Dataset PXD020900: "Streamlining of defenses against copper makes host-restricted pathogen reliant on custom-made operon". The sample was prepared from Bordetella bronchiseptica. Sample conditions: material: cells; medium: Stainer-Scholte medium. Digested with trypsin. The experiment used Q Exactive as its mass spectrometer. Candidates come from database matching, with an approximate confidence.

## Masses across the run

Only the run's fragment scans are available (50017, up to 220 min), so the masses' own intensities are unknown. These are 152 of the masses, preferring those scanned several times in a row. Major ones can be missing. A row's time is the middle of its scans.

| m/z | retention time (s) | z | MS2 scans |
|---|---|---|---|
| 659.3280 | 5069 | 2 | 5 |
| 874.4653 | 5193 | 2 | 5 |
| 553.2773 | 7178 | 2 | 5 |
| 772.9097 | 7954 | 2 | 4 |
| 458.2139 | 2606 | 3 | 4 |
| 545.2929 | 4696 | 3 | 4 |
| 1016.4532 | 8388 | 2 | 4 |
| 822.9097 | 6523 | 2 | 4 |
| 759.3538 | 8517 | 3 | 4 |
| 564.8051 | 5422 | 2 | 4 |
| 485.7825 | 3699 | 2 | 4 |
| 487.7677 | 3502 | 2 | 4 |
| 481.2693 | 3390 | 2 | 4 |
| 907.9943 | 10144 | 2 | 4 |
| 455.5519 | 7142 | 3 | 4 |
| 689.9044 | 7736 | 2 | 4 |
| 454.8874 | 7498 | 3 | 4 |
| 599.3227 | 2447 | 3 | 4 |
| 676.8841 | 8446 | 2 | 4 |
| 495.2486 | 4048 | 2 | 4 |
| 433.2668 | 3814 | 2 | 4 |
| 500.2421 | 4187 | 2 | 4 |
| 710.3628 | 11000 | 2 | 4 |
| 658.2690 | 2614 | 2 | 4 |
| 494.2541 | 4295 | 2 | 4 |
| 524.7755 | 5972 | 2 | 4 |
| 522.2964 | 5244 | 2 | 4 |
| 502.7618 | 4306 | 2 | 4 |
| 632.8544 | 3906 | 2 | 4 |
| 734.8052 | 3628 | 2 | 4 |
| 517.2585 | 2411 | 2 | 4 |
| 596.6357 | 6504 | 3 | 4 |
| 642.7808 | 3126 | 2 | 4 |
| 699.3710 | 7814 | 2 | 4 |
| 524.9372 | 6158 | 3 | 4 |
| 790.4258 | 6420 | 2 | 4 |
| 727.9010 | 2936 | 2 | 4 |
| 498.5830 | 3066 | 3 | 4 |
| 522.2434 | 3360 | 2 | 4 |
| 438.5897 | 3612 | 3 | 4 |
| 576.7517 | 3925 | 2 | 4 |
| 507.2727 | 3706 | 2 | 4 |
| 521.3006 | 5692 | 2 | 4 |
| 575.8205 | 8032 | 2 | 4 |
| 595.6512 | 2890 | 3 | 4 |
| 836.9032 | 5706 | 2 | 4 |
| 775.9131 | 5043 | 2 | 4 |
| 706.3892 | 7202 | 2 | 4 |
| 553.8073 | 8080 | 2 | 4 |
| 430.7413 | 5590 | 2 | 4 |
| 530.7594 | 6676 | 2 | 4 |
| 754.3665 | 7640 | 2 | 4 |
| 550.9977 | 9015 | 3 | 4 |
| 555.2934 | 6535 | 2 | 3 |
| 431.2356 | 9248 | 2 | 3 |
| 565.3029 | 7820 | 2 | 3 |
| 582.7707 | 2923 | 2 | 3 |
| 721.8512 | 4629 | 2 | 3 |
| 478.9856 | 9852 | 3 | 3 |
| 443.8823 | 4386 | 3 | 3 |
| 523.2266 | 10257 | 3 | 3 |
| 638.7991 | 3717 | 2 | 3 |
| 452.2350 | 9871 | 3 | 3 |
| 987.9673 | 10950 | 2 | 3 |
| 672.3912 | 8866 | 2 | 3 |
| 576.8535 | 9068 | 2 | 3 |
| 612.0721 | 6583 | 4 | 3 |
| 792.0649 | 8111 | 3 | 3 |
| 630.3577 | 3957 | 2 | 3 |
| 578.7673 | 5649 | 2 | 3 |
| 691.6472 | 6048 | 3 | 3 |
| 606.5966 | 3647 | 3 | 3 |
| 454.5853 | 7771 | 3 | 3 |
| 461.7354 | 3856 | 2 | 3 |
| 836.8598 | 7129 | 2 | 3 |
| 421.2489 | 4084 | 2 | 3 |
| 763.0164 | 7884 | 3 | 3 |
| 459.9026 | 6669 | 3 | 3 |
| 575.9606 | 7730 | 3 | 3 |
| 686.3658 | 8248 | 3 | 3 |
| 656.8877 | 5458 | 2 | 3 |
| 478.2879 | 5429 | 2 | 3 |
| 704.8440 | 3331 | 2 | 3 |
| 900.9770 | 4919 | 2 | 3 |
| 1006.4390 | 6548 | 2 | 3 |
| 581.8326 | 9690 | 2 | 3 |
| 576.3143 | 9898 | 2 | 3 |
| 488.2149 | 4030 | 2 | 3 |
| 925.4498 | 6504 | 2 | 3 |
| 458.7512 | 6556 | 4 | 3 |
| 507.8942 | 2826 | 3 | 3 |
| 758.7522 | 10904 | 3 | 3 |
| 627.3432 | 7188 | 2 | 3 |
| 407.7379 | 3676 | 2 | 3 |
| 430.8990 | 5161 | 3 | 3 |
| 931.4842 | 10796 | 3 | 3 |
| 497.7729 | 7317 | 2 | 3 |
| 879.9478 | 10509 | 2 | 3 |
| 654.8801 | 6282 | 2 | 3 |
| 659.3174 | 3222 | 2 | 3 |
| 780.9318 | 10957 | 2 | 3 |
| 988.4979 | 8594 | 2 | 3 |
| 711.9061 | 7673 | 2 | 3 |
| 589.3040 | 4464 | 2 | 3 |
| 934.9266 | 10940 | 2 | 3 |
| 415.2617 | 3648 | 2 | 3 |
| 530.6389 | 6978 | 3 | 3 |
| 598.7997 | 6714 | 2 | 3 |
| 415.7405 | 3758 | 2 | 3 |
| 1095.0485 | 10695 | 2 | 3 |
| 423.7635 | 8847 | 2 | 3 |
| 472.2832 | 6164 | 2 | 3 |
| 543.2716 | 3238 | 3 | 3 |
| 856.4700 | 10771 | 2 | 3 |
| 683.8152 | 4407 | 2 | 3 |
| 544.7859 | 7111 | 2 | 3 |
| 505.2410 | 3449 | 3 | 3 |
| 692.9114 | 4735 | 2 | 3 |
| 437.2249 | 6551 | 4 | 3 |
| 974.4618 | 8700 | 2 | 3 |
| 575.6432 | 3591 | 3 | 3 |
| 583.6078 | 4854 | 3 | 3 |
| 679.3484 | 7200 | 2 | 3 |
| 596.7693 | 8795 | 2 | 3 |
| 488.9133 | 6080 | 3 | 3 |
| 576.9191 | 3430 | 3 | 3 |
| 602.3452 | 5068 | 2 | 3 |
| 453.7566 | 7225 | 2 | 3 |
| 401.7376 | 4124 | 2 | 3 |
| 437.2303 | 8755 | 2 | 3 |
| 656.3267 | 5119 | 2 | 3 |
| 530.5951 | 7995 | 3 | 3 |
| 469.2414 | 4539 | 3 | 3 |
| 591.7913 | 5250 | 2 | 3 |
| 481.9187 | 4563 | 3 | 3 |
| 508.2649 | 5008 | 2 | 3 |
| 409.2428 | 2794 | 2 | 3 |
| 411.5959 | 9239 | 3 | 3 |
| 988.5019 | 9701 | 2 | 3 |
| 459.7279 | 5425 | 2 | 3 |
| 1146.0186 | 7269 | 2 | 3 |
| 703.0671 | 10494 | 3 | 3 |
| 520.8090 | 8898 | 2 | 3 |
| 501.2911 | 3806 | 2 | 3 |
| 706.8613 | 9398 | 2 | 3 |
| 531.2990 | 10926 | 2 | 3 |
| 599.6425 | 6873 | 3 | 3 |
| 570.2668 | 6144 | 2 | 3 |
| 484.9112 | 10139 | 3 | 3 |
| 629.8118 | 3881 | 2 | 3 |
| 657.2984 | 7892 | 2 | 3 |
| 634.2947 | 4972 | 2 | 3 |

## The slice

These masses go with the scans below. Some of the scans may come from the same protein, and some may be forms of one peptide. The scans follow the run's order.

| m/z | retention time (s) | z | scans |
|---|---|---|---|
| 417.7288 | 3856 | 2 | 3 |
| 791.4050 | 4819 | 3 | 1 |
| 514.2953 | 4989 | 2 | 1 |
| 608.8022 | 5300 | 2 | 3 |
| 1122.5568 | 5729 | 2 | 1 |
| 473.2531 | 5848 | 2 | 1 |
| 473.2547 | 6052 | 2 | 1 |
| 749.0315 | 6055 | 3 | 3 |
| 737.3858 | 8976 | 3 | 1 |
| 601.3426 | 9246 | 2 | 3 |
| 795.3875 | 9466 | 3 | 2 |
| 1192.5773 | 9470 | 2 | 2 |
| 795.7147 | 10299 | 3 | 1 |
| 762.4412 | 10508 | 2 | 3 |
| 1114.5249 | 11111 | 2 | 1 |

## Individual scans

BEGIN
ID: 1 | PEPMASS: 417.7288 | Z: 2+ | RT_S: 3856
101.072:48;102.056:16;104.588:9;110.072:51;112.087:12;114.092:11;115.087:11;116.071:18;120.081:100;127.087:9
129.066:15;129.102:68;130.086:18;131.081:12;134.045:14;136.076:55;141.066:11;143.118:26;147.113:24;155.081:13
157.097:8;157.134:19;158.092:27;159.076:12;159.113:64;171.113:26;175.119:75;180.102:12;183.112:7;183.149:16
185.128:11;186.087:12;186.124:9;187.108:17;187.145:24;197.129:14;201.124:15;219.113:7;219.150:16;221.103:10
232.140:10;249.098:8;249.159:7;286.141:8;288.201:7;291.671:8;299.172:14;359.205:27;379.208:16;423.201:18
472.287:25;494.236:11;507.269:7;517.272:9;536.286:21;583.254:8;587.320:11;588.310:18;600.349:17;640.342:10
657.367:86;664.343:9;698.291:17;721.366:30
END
Shortlist: {"IGQLTM(ox)R": 0.99}
Labelled peaks:
immonium Q: 101.072
immonium R-NH3: 112.087
a2: 143.118
y1-NH3: 158.092
b2: 171.113
y1: 175.119
b3: 299.172
y3-CH4SO: 359.205
y3: 423.201
y4-CH4SO: 472.287
y4: 536.286
y5-CH4SO: 600.349
y6-CH4SO: 657.367
y5: 664.343
y6: 721.366

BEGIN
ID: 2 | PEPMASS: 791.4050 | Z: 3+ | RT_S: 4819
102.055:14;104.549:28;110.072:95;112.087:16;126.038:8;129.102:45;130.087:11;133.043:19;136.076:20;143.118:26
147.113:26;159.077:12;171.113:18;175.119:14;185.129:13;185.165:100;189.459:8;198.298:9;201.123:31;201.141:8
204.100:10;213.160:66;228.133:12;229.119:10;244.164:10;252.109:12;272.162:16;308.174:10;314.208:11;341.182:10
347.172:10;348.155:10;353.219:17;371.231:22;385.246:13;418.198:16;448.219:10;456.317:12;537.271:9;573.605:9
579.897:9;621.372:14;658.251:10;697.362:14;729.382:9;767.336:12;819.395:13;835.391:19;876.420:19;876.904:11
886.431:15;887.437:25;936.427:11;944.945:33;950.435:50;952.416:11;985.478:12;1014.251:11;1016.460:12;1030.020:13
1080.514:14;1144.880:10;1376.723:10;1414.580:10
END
Shortlist: {"LVTGIHNEDTIEQYRENGRK": 0.90}
Labelled peaks:
immonium E: 102.055
immonium H: 110.072
immonium R-NH3: 112.087
y1-H2O: 129.102
y1-NH3: 130.087
immonium Y: 136.076
int GI-CO: 143.118
y1: 147.113
int TG: 159.077
int GI: 171.113
a2: 185.165
int VT: 201.123
b2: 213.160
int HN: 252.109
int TGI: 272.162
int GIH: 308.174
b3: 314.208
b4-H2O: 353.219
b4: 371.231
b6: 621.372
y11(2+): 697.362
y13(2+): 819.395
y14(2+): 876.420
y15-NH3(2+): 936.427
y15(2+): 944.945
y17(2+): 1030.020

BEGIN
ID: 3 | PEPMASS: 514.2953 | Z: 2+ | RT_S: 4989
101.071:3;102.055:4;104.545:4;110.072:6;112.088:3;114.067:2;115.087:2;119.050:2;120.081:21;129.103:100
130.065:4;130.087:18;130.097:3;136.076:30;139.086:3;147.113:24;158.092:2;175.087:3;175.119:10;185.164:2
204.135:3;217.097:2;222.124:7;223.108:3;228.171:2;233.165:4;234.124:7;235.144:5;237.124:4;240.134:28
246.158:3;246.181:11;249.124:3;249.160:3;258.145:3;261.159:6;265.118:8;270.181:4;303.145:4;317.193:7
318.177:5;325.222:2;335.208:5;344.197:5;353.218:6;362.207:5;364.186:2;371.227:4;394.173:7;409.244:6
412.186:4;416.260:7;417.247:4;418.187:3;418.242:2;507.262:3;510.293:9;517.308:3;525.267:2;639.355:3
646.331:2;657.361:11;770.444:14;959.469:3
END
Shortlist: {"EKLFTYVK": 0.99}
Labelled peaks:
a1: 102.055
immonium F: 120.081
y1-H2O: 129.103
y1-NH3: 130.087
immonium Y: 136.076
y1: 147.113
y2-H2O: 228.171
b2-H2O: 240.134
y2: 246.181
b2: 258.145
int LFT-H2O: 344.197
b3-H2O: 353.218
int LFT: 362.207
int TYV: 364.186
b3: 371.227
int FTY-H2O: 394.173
y3: 409.244
int FTY: 412.186
y4: 510.293
int LFTY: 525.267
y5-H2O: 639.355
y5: 657.361
y6: 770.444

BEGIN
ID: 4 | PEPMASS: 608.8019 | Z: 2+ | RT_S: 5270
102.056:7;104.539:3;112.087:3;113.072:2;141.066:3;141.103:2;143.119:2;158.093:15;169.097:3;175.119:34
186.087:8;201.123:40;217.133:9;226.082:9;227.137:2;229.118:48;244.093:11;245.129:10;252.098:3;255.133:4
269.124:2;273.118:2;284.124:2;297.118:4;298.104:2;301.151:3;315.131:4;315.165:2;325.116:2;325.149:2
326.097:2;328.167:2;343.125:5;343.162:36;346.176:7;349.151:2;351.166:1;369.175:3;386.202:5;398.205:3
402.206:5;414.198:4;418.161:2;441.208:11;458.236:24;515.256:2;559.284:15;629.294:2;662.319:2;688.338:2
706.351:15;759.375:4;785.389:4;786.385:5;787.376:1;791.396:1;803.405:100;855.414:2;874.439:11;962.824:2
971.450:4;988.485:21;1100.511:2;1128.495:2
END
Shortlist: {"VENAPFTPADR": 0.99}
Labelled peaks:
immonium E: 102.056
immonium R-NH3: 112.087
int AP-CO: 141.103
y1-NH3: 158.093
int AP: 169.097
y1: 175.119
int NA: 186.087
a2: 201.123
int PF-CO: 217.133
int EN-H2O: 226.082
b2: 229.118
int EN: 244.093
int PF: 245.129
y2-NH3: 273.118
int PAD: 284.124
int ENA-H2O: 297.118
int ENA: 315.131
a3: 315.165
b3-H2O: 325.149
int PFT-H2O: 328.167
b3: 343.162
int PFT: 346.176
a4: 386.202
y7(2+): 402.206
b4: 414.198
y4-NH3: 441.208
y4: 458.236
y5: 559.284
int PFTPAD: 629.294
y6-H2O: 688.338
y6: 706.351
y7-H2O: 785.389
y7-NH3: 786.385
y7: 803.405
y8: 874.439
y9-NH3: 971.450
y9: 988.485
y10-NH3: 1100.511

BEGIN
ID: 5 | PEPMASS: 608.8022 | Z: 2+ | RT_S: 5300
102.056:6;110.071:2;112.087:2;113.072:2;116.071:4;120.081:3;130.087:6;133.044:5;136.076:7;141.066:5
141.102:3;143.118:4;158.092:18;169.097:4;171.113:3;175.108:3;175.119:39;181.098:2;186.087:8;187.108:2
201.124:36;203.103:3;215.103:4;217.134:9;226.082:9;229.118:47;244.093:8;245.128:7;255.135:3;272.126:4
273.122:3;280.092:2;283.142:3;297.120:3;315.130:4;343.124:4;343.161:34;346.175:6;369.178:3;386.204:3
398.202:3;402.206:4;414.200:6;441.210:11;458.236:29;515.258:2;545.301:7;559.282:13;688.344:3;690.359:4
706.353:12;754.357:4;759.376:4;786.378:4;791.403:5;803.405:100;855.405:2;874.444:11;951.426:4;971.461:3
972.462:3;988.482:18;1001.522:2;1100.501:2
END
The same precursor as scan 4. The peaks in common include that scan's y1, y4, y5, y6, y7, y7(2+), y8 and y9.
Shortlist: {"VENAPFTPADR": 0.99}
Labelled peaks:
immonium E: 102.056
immonium R-NH3: 112.087
immonium F: 120.081
int AP-CO: 141.102
y1-NH3: 158.092
int AP: 169.097
y1: 175.119
int NA: 186.087
a2: 201.124
int PF-CO: 217.134
int EN-H2O: 226.082
b2: 229.118
int EN: 244.093
int PF: 245.128
y2-NH3: 273.122
int NAP: 283.142
int ENA-H2O: 297.120
int ENA: 315.130
b3: 343.161
int PFT: 346.175
a4: 386.204
y7(2+): 402.206
b4: 414.200
y4-NH3: 441.210
y4: 458.236
y5: 559.282
y6-H2O: 688.344
y6: 706.353
b7: 759.376
y7-NH3: 786.378
y7: 803.405
y8: 874.444
y9-NH3: 971.461
y9-NH3 M+1: 972.462
y9: 988.482
y10-NH3: 1100.501

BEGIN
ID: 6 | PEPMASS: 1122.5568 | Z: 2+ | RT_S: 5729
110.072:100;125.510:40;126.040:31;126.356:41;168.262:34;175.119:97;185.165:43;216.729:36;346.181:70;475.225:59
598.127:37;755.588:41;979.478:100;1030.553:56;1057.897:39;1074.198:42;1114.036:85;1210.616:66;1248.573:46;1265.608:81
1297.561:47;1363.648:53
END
Shortlist: {"LVTGIHNEDTIEQYRENGR": 0.60}
Labelled peaks:
immonium H: 110.072
y1: 175.119
a2: 185.165
y3: 346.181
y4: 475.225
b9: 979.478
parent-NH3(2+): 1114.036
y10-NH3: 1248.573
y10: 1265.608
y11-NH3: 1363.648

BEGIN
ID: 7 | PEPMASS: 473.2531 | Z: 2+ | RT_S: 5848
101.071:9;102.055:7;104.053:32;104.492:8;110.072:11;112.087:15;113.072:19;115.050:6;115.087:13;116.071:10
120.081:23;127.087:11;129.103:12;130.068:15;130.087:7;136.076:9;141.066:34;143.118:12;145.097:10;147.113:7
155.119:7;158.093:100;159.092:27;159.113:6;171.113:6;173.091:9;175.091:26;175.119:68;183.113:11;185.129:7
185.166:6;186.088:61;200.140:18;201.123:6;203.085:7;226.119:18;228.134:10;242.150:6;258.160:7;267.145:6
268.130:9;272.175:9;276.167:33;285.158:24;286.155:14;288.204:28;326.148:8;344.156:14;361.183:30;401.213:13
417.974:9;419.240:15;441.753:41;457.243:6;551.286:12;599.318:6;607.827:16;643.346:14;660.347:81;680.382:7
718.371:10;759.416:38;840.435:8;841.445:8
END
Shortlist: {"NLDIVDTR": 0.55, "NAVWLGER at M+1": 0.05}
Different peptides fit this precursor.
Labelled peaks, taking the likeliest candidate:
immonium R-NH3: 112.087
y1-NH3: 158.093
y1: 175.119
a2: 200.140
b2: 228.134
y2-H2O: 258.160
y2: 276.167
y6: 718.371

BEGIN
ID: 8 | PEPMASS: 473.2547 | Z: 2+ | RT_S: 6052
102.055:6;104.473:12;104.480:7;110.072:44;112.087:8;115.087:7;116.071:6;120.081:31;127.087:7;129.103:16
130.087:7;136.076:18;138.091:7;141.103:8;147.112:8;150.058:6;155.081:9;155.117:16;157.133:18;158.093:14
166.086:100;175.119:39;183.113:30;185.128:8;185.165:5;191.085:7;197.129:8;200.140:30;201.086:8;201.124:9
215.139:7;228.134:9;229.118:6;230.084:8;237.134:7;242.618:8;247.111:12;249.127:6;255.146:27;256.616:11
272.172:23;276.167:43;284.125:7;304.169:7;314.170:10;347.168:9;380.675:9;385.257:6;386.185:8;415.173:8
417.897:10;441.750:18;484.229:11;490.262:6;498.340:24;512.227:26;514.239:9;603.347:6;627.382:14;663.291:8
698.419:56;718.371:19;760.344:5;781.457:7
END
Shortlist: {"NLDIVDTR": 0.99}
Labelled peaks:
immonium R-NH3: 112.087
y1-NH3: 158.093
y1: 175.119
a2: 200.140
b2: 228.134
y2: 276.167
y4: 490.262
y5: 603.347
y6: 718.371
Likely interfering peptide: VM(ox)AELLPR [z=2] - b2 247.111, y2 272.172, y3 385.257, y4 498.340, y5 627.382, y6 698.419

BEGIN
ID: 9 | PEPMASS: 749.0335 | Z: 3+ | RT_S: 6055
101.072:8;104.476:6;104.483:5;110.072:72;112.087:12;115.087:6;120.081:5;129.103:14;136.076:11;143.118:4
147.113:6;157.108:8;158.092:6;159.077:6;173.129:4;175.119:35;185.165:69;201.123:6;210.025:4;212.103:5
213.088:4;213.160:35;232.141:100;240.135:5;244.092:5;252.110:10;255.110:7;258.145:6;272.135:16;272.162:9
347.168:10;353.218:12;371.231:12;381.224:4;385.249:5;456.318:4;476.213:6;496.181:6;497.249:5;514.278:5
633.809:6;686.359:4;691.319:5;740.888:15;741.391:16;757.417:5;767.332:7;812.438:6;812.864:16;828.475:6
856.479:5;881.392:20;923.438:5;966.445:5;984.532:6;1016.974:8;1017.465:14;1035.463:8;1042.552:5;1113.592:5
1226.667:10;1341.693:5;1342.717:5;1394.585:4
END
Relative to scan 2, this peptide measures about 127.11 Da lighter. Shared peaks include that scan's b2 and b4. Moved by the same mass, divided by the ion's charge: that scan's y11(2+) to 633.809 (y10(2+) here), y14(2+) to 812.864 (y13(2+) here), y15(2+) to 881.392 (y14(2+) here), y17(2+) to 966.445 (y16(2+) here).
Shortlist: {"LVTGIHNEDTIEQYREN(deam)GR": 0.99}
Labelled peaks:
immonium Q: 101.072
immonium H: 110.072
immonium R-NH3: 112.087
immonium Y: 136.076
y1-H2O: 157.108
y1-NH3: 158.092
int TG: 159.077
int VT-CO: 173.129
y1: 175.119
a2: 185.165
int VT: 201.123
b2: 213.160
y2: 232.141
int VTG-H2O: 240.135
int NE: 244.092
int HN: 252.110
int VTG: 258.145
int TGI: 272.162
y3: 347.168
b4-H2O: 353.218
b4: 371.231
y4: 476.213
int HNED: 496.181
y10(2+): 633.809
y11(2+): 691.319
y13(2+): 812.864
y14(2+): 881.392
y7: 923.438
y16(2+): 966.445
y17(2+): 1016.974
y8-NH3: 1035.463

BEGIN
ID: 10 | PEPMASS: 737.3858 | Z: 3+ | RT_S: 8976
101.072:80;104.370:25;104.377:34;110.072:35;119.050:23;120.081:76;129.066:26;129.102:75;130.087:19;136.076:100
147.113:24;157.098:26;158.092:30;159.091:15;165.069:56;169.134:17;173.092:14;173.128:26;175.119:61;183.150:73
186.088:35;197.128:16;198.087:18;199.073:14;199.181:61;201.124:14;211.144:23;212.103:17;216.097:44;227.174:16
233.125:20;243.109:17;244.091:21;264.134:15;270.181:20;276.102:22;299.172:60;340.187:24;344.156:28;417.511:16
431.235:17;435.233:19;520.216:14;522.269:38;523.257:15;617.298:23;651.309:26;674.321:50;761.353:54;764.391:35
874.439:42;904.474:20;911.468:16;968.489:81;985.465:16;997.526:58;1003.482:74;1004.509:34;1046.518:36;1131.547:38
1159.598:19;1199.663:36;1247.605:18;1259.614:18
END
Shortlist: {"VGLAGKEDLNPIELSGGEQQR": 0.99}
Labelled peaks:
immonium Q: 101.072
a2: 129.102
b2: 157.098
y1-NH3: 158.092
y1: 175.119
int GGE: 244.091
b3: 270.181
int GLAG: 299.172
int PIE: 340.187
y3: 431.235
y5: 617.298
y6: 674.321
y7: 761.353
y8: 874.439
y9-H2O: 985.465
b10: 997.526
y9: 1003.482

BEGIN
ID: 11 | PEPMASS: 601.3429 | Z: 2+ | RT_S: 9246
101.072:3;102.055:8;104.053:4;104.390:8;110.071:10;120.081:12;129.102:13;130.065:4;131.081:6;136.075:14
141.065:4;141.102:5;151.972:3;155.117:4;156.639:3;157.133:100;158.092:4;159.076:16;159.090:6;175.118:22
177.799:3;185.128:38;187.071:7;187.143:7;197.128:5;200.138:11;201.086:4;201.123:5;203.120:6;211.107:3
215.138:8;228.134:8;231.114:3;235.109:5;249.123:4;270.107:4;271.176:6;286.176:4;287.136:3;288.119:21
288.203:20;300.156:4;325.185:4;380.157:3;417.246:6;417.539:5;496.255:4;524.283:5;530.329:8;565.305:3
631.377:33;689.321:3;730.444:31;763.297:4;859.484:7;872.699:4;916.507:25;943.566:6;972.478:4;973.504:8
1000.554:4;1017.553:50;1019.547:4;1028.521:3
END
Shortlist: {"AITGEVTLELR": 0.99}
Labelled peaks:
immonium E: 102.055
int TG-CO: 131.081
int TG-H2O: 141.065
a2: 157.133
y1-NH3: 158.092
int TG: 159.076
y1: 175.118
b2: 185.128
int GE: 187.071
int IT-CO: 187.143
int IT-H2O: 197.128
int VT: 201.123
int IT: 215.138
int TGE-H2O: 270.107
y2-NH3: 271.176
b3: 286.176
int TGE: 288.119
y2: 288.203
b4-H2O: 325.185
y3: 417.246
y4: 530.329
y5: 631.377
y6: 730.444
y7: 859.484
y8: 916.507
y9: 1017.553

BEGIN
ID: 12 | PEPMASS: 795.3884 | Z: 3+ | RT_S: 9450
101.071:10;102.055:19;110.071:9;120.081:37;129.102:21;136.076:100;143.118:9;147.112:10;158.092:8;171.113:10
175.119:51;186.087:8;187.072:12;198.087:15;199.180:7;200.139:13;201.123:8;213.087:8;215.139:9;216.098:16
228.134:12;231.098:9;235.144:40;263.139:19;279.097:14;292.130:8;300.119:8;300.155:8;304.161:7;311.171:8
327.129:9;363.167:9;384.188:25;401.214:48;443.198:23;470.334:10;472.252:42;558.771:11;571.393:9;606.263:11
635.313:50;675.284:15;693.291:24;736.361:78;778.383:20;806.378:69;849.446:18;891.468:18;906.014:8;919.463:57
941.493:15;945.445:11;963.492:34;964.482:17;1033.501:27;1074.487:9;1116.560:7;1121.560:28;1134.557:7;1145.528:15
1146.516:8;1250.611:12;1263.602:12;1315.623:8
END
Shortlist: {"RGNDYSLLNTESANLTYAPER": 0.99}
Labelled peaks:
immonium E: 102.055
immonium Y: 136.076
y1-NH3: 158.092
y1: 175.119
int AN: 186.087
int NT-H2O: 198.087
int LN-CO: 200.139
int SL: 201.123
int TE-H2O: 213.087
int LT: 215.139
int NT: 216.098
int LN: 228.134
int TE: 231.098
int DY: 279.097
y2: 304.161
y3-NH3: 384.188
y3: 401.214
b4: 443.198
y4: 472.252
b10-H2O(2+): 558.771
b5: 606.263
y5: 635.313
b6-H2O: 675.284
b6: 693.291
y6: 736.361
a7: 778.383
b7: 806.378
y7: 849.446
a8: 891.468
b8: 919.463
y8: 963.492
b9: 1033.501
y10: 1121.560
b10: 1134.557
y11: 1250.611
b11: 1263.602

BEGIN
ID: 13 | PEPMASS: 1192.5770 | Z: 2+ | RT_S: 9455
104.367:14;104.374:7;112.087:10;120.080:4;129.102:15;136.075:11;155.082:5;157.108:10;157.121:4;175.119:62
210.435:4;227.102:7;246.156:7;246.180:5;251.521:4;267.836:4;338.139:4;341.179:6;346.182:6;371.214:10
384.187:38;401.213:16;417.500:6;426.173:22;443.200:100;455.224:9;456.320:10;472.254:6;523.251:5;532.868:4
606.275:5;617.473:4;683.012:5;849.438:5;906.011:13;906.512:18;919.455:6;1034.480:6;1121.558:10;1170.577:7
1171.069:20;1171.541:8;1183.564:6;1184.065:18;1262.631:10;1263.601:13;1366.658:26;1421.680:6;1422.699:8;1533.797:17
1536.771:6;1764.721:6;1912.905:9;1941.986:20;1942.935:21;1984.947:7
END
The same neutral mass as scan 12, in a different charge state and at about the same time. Recurring here: scan 12's b5, b8, b11, y1, y3, y4, y7 and y10.
Shortlist: {"RGNDYSLLNTESANLTYAPER": 0.90}
Labelled peaks:
immonium R-NH3: 112.087
immonium Y: 136.075
y1-H2O: 157.108
y1: 175.119
int PE: 227.102
y3-NH3: 384.187
y3: 401.213
b4-NH3: 426.173
b4: 443.200
y4-NH3: 455.224
y4: 472.254
b5: 606.275
y7: 849.438
b8: 919.455
y10: 1121.558
parent-H2O(2+): 1183.564
parent-NH3(2+): 1184.065
b11: 1263.601
b13: 1421.680
b17: 1912.905
y17: 1941.986

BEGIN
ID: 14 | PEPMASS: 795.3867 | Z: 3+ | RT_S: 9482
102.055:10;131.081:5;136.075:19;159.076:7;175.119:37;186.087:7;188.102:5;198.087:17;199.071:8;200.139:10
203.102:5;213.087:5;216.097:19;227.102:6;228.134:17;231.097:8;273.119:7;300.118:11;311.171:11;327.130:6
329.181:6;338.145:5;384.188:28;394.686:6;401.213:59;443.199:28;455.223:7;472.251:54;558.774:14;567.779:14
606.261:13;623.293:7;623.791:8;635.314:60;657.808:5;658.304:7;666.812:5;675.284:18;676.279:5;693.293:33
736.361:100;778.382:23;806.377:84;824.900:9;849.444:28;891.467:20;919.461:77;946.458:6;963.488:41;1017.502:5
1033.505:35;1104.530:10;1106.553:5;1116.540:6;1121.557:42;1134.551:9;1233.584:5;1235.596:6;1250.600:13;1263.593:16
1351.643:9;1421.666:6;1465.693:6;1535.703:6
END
Same neutral mass as scan 13, at another charge and at about the same time. The peaks in common include that scan's b8, b11, b13, y1, y3, y4, y7 and y10.
Shortlist: {"RGNDYSLLNTESANLTYAPER": 0.99}
Labelled peaks:
immonium E: 102.055
int SA-CO: 131.081
immonium Y: 136.075
int SA: 159.076
y1: 175.119
int AN: 186.087
int NT-CO: 188.102
int NT-H2O: 198.087
int LN-CO: 200.139
int TE-CO: 203.102
int TE-H2O: 213.087
int NT: 216.097
int PE: 227.102
int LN: 228.134
int TE: 231.097
int SAN: 273.119
int LNT-H2O: 311.171
int LNT: 329.181
b6-H2O(2+): 338.145
y3-NH3: 384.188
b7-H2O(2+): 394.686
y3: 401.213
b4: 443.199
y4-NH3: 455.223
y4: 472.251
b10-H2O(2+): 558.774
b10(2+): 567.779
b5: 606.261
b11-H2O(2+): 623.293
b11-NH3(2+): 623.791
y5: 635.314
b12-H2O(2+): 666.812
b6-H2O: 675.284
b6: 693.293
y6: 736.361
a7: 778.382
b7: 806.377
b15(2+): 824.900
y7: 849.444
a8: 891.467
b8: 919.461
y8-NH3: 946.458
y8: 963.488
y9-NH3: 1017.502
b9: 1033.505
y10-NH3: 1104.530
a10: 1106.553
b10-H2O: 1116.540
y10: 1121.557
b10: 1134.551
a11: 1235.596
y11: 1250.600
b11: 1263.593
y12: 1351.643
b13: 1421.666
y13: 1465.693
b14: 1535.703

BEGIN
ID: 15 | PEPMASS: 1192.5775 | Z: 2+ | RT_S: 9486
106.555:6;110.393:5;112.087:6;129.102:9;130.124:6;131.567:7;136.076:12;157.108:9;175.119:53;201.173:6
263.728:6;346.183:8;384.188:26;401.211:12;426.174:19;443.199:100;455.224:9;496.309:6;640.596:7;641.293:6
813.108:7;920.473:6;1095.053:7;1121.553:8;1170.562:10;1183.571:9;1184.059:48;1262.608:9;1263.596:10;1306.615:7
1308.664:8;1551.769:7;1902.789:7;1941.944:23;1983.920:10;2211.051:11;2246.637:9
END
The same precursor as scan 13. The peaks in common include that scan's b4, b11, y1, y3, y10 and y17.
Shortlist: {"RGNDYSLLNTESANLTYAPER": 0.60}
Labelled peaks:
immonium R-NH3: 112.087
immonium Y: 136.076
y1-H2O: 157.108
y1: 175.119
y3-NH3: 384.188
y3: 401.211
b4-NH3: 426.174
b4: 443.199
y4-NH3: 455.224
y10: 1121.553
parent-H2O(2+): 1183.571
parent-NH3(2+): 1184.059
b11: 1263.596
y17: 1941.944
b18: 1983.920
y20-NH3: 2211.051

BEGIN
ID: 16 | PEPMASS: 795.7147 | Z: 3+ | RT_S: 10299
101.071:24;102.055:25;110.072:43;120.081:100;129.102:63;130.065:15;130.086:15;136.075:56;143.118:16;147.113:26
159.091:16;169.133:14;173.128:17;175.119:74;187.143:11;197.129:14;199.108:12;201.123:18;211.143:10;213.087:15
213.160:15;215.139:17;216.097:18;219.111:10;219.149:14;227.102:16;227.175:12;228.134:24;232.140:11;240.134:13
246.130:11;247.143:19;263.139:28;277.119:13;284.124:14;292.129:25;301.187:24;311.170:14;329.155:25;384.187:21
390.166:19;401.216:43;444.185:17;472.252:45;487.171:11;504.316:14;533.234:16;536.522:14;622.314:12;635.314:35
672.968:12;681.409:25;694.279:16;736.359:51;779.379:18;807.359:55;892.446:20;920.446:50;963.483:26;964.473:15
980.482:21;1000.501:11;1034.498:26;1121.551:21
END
Compared with scan 12, this peptide measures about 0.98 Da heavier. Recurring here: that scan's y1, y3, y4, y5, y6, y8 and y10. Moved by the same mass: that scan's b4 to 444.185, b6 to 694.279, b7 to 807.359, b8 to 920.446, b9 to 1034.498.
Shortlist: {"RGN(deam)DYSLLNTESANLTYAPER": 0.98}
Labelled peaks:
immonium E: 102.055
immonium Y: 136.075
y1: 175.119
b3: 329.155
y3-NH3: 384.187
y3: 401.216
b4: 444.185
y4: 472.252
y5: 635.314
b6: 694.279
y6: 736.359
b7: 807.359
a8: 892.446
b8: 920.446
y8: 963.483
b9: 1034.498
y10: 1121.551

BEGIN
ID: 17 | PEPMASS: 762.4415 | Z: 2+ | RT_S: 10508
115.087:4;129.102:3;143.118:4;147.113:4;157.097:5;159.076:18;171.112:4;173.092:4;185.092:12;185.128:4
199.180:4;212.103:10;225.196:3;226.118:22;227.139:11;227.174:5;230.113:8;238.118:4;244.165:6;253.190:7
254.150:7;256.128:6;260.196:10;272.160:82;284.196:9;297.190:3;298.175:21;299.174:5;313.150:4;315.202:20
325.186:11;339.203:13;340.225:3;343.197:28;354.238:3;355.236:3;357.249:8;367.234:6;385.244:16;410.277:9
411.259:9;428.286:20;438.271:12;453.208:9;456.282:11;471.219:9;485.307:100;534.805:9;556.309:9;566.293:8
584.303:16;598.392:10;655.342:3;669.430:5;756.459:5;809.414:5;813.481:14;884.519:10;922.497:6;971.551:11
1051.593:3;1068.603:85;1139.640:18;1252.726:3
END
Shortlist: {"TGLLAPSAGSALPQIK": 0.99}
Labelled peaks:
y1-H2O: 129.102
int GL-CO: 143.118
y1: 147.113
int PS-CO: 157.097
b2: 159.076
int GL: 171.112
int PS: 185.092
int LA: 185.128
int LL-CO: 199.180
int PQ: 226.118
int LL: 227.174
int APS-H2O: 238.118
a3: 244.165
b3-H2O: 254.150
int APS: 256.128
y2: 260.196
b3: 272.160
int GLL: 284.196
int PSAG: 313.150
int LPQ: 339.203
int GLLA: 355.236
a4: 357.249
b4-H2O: 367.234
b4: 385.244
a5: 428.286
b5-H2O: 438.271
b5: 456.282
int PSAGSA: 471.219
y4: 485.307
y11(2+): 534.805
y5: 598.392
y6: 669.430
y7: 756.459
y8: 813.481
y9: 884.519
y10: 971.551
y11: 1068.603
y12: 1139.640
y13: 1252.726

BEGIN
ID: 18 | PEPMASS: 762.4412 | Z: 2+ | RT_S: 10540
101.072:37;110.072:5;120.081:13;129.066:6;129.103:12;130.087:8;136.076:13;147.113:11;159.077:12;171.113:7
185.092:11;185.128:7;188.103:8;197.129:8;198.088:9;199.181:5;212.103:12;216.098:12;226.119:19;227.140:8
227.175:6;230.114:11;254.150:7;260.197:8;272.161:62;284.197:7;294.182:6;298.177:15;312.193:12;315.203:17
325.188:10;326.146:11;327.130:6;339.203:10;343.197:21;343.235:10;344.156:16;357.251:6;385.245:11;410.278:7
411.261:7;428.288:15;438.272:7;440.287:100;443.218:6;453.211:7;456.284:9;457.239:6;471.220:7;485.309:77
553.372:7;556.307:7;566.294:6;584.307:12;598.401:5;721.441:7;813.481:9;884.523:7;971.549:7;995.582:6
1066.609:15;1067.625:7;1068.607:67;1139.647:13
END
The same precursor as scan 17. Shared peaks include that scan's y1, y2, y4, y8, y9, y10, y11 and y12.
Shortlist: {"TGLLAPSAGSALPQIK": 0.99}
Labelled peaks:
immonium Q: 101.072
y1-H2O: 129.103
y1-NH3: 130.087
y1: 147.113
b2: 159.077
int SAG-H2O: 198.088
int SAG: 216.098
b3-H2O: 254.150
y2: 260.197
b3: 272.161
int GLL: 284.197
int LPQ: 339.203
a4: 357.251
b4: 385.245
a5: 428.288
b5-H2O: 438.272
b5: 456.284
int PSAGSA: 471.220
y4: 485.309
y8: 813.481
y9: 884.523
y10: 971.549
y11: 1068.607
y12: 1139.647

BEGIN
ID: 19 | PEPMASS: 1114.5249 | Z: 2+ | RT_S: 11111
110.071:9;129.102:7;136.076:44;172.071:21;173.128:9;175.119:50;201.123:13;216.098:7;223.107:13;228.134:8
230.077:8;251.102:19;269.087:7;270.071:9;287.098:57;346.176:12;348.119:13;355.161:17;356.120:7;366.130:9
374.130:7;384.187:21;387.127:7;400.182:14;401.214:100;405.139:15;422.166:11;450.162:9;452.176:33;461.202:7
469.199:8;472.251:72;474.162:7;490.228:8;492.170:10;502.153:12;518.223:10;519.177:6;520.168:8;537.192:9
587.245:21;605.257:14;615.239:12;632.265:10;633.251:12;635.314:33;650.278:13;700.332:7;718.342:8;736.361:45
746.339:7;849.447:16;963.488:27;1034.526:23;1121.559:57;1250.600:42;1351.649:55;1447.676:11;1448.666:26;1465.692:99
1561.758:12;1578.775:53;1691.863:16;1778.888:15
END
Relative to scan 14, the neutral mass is about 156.10 Da lighter. The peaks in common include that scan's y5, y6, y7, y8, y10, y11, y12 and y13. Shifted by that mass: scan 14's b4 to 287.098 (b3 here), b5 to 450.162 (b4 here), b6 to 537.192 (b5 here), b7 to 650.278 (b6 here).
Shortlist: {"GNDYSLLNTESANLTYAPER": 0.99}
Labelled peaks:
immonium Y: 136.076
b2: 172.071
int SL-CO: 173.128
y1: 175.119
int SL: 201.123
int NT: 216.098
int YS-CO: 223.107
int LN: 228.134
int ND: 230.077
int YS: 251.102
b3-H2O: 269.087
b3-NH3: 270.071
b3: 287.098
int DYS-H2O: 348.119
int DYS: 366.130
y3-NH3: 384.187
y3: 401.214
a4: 422.166
b4: 450.162
int YAPE: 461.202
y4: 472.251
b5-NH3: 520.168
b5: 537.192
b6-H2O: 632.265
b6-NH3: 633.251
y5: 635.314
b6: 650.278
y6: 736.361
b7-NH3: 746.339
y7: 849.447
y8: 963.488
y9: 1034.526
y10: 1121.559
y11: 1250.600
y12: 1351.649
y13-H2O: 1447.676
y13-NH3: 1448.666
y13: 1465.692
y14-NH3: 1561.758
y14: 1578.775
y15: 1691.863
y16: 1778.888

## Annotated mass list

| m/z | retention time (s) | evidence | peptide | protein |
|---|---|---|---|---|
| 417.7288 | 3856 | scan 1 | IGQLTM(ox)R | argG |
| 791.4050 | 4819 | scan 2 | LVTGIHNEDTIEQYRENGRK | argG |
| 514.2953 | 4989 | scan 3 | EKLFTYVK | argG |
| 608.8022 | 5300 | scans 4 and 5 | VENAPFTPADR | argG |
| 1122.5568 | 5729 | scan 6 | LVTGIHNEDTIEQYRENGR (uncertain) | argG, if the peptide is right |
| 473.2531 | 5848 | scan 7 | NLDIVDTR (uncertain) | argG, if the peptide is right |
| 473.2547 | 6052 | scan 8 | NLDIVDTR | argG |
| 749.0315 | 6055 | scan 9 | LVTGIHNEDTIEQYREN(deam)GR | argG |
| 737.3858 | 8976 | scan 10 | VGLAGKEDLNPIELSGGEQQR | ftsE |
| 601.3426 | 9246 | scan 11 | AITGEVTLELR | argG |
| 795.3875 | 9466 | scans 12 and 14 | RGNDYSLLNTESANLTYAPER | argG |
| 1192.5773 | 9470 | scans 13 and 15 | RGNDYSLLNTESANLTYAPER | argG |
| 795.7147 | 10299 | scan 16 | RGN(deam)DYSLLNTESANLTYAPER | argG |
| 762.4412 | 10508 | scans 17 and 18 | TGLLAPSAGSALPQIK | argG |
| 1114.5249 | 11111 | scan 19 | GNDYSLLNTESANLTYAPER | argG |

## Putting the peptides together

- Scans 1, 2, 3, 4, 5, 8, 9, 11, 12, 13, 14, 16, 17, 18 and 19: 10 peptides of Argininosuccinate synthase (argG, Q7WKW7). These scans cover residues 307-326, 355-386 and 392-441 of its 445 residues. Scans 6, 7 and 15 may belong here too.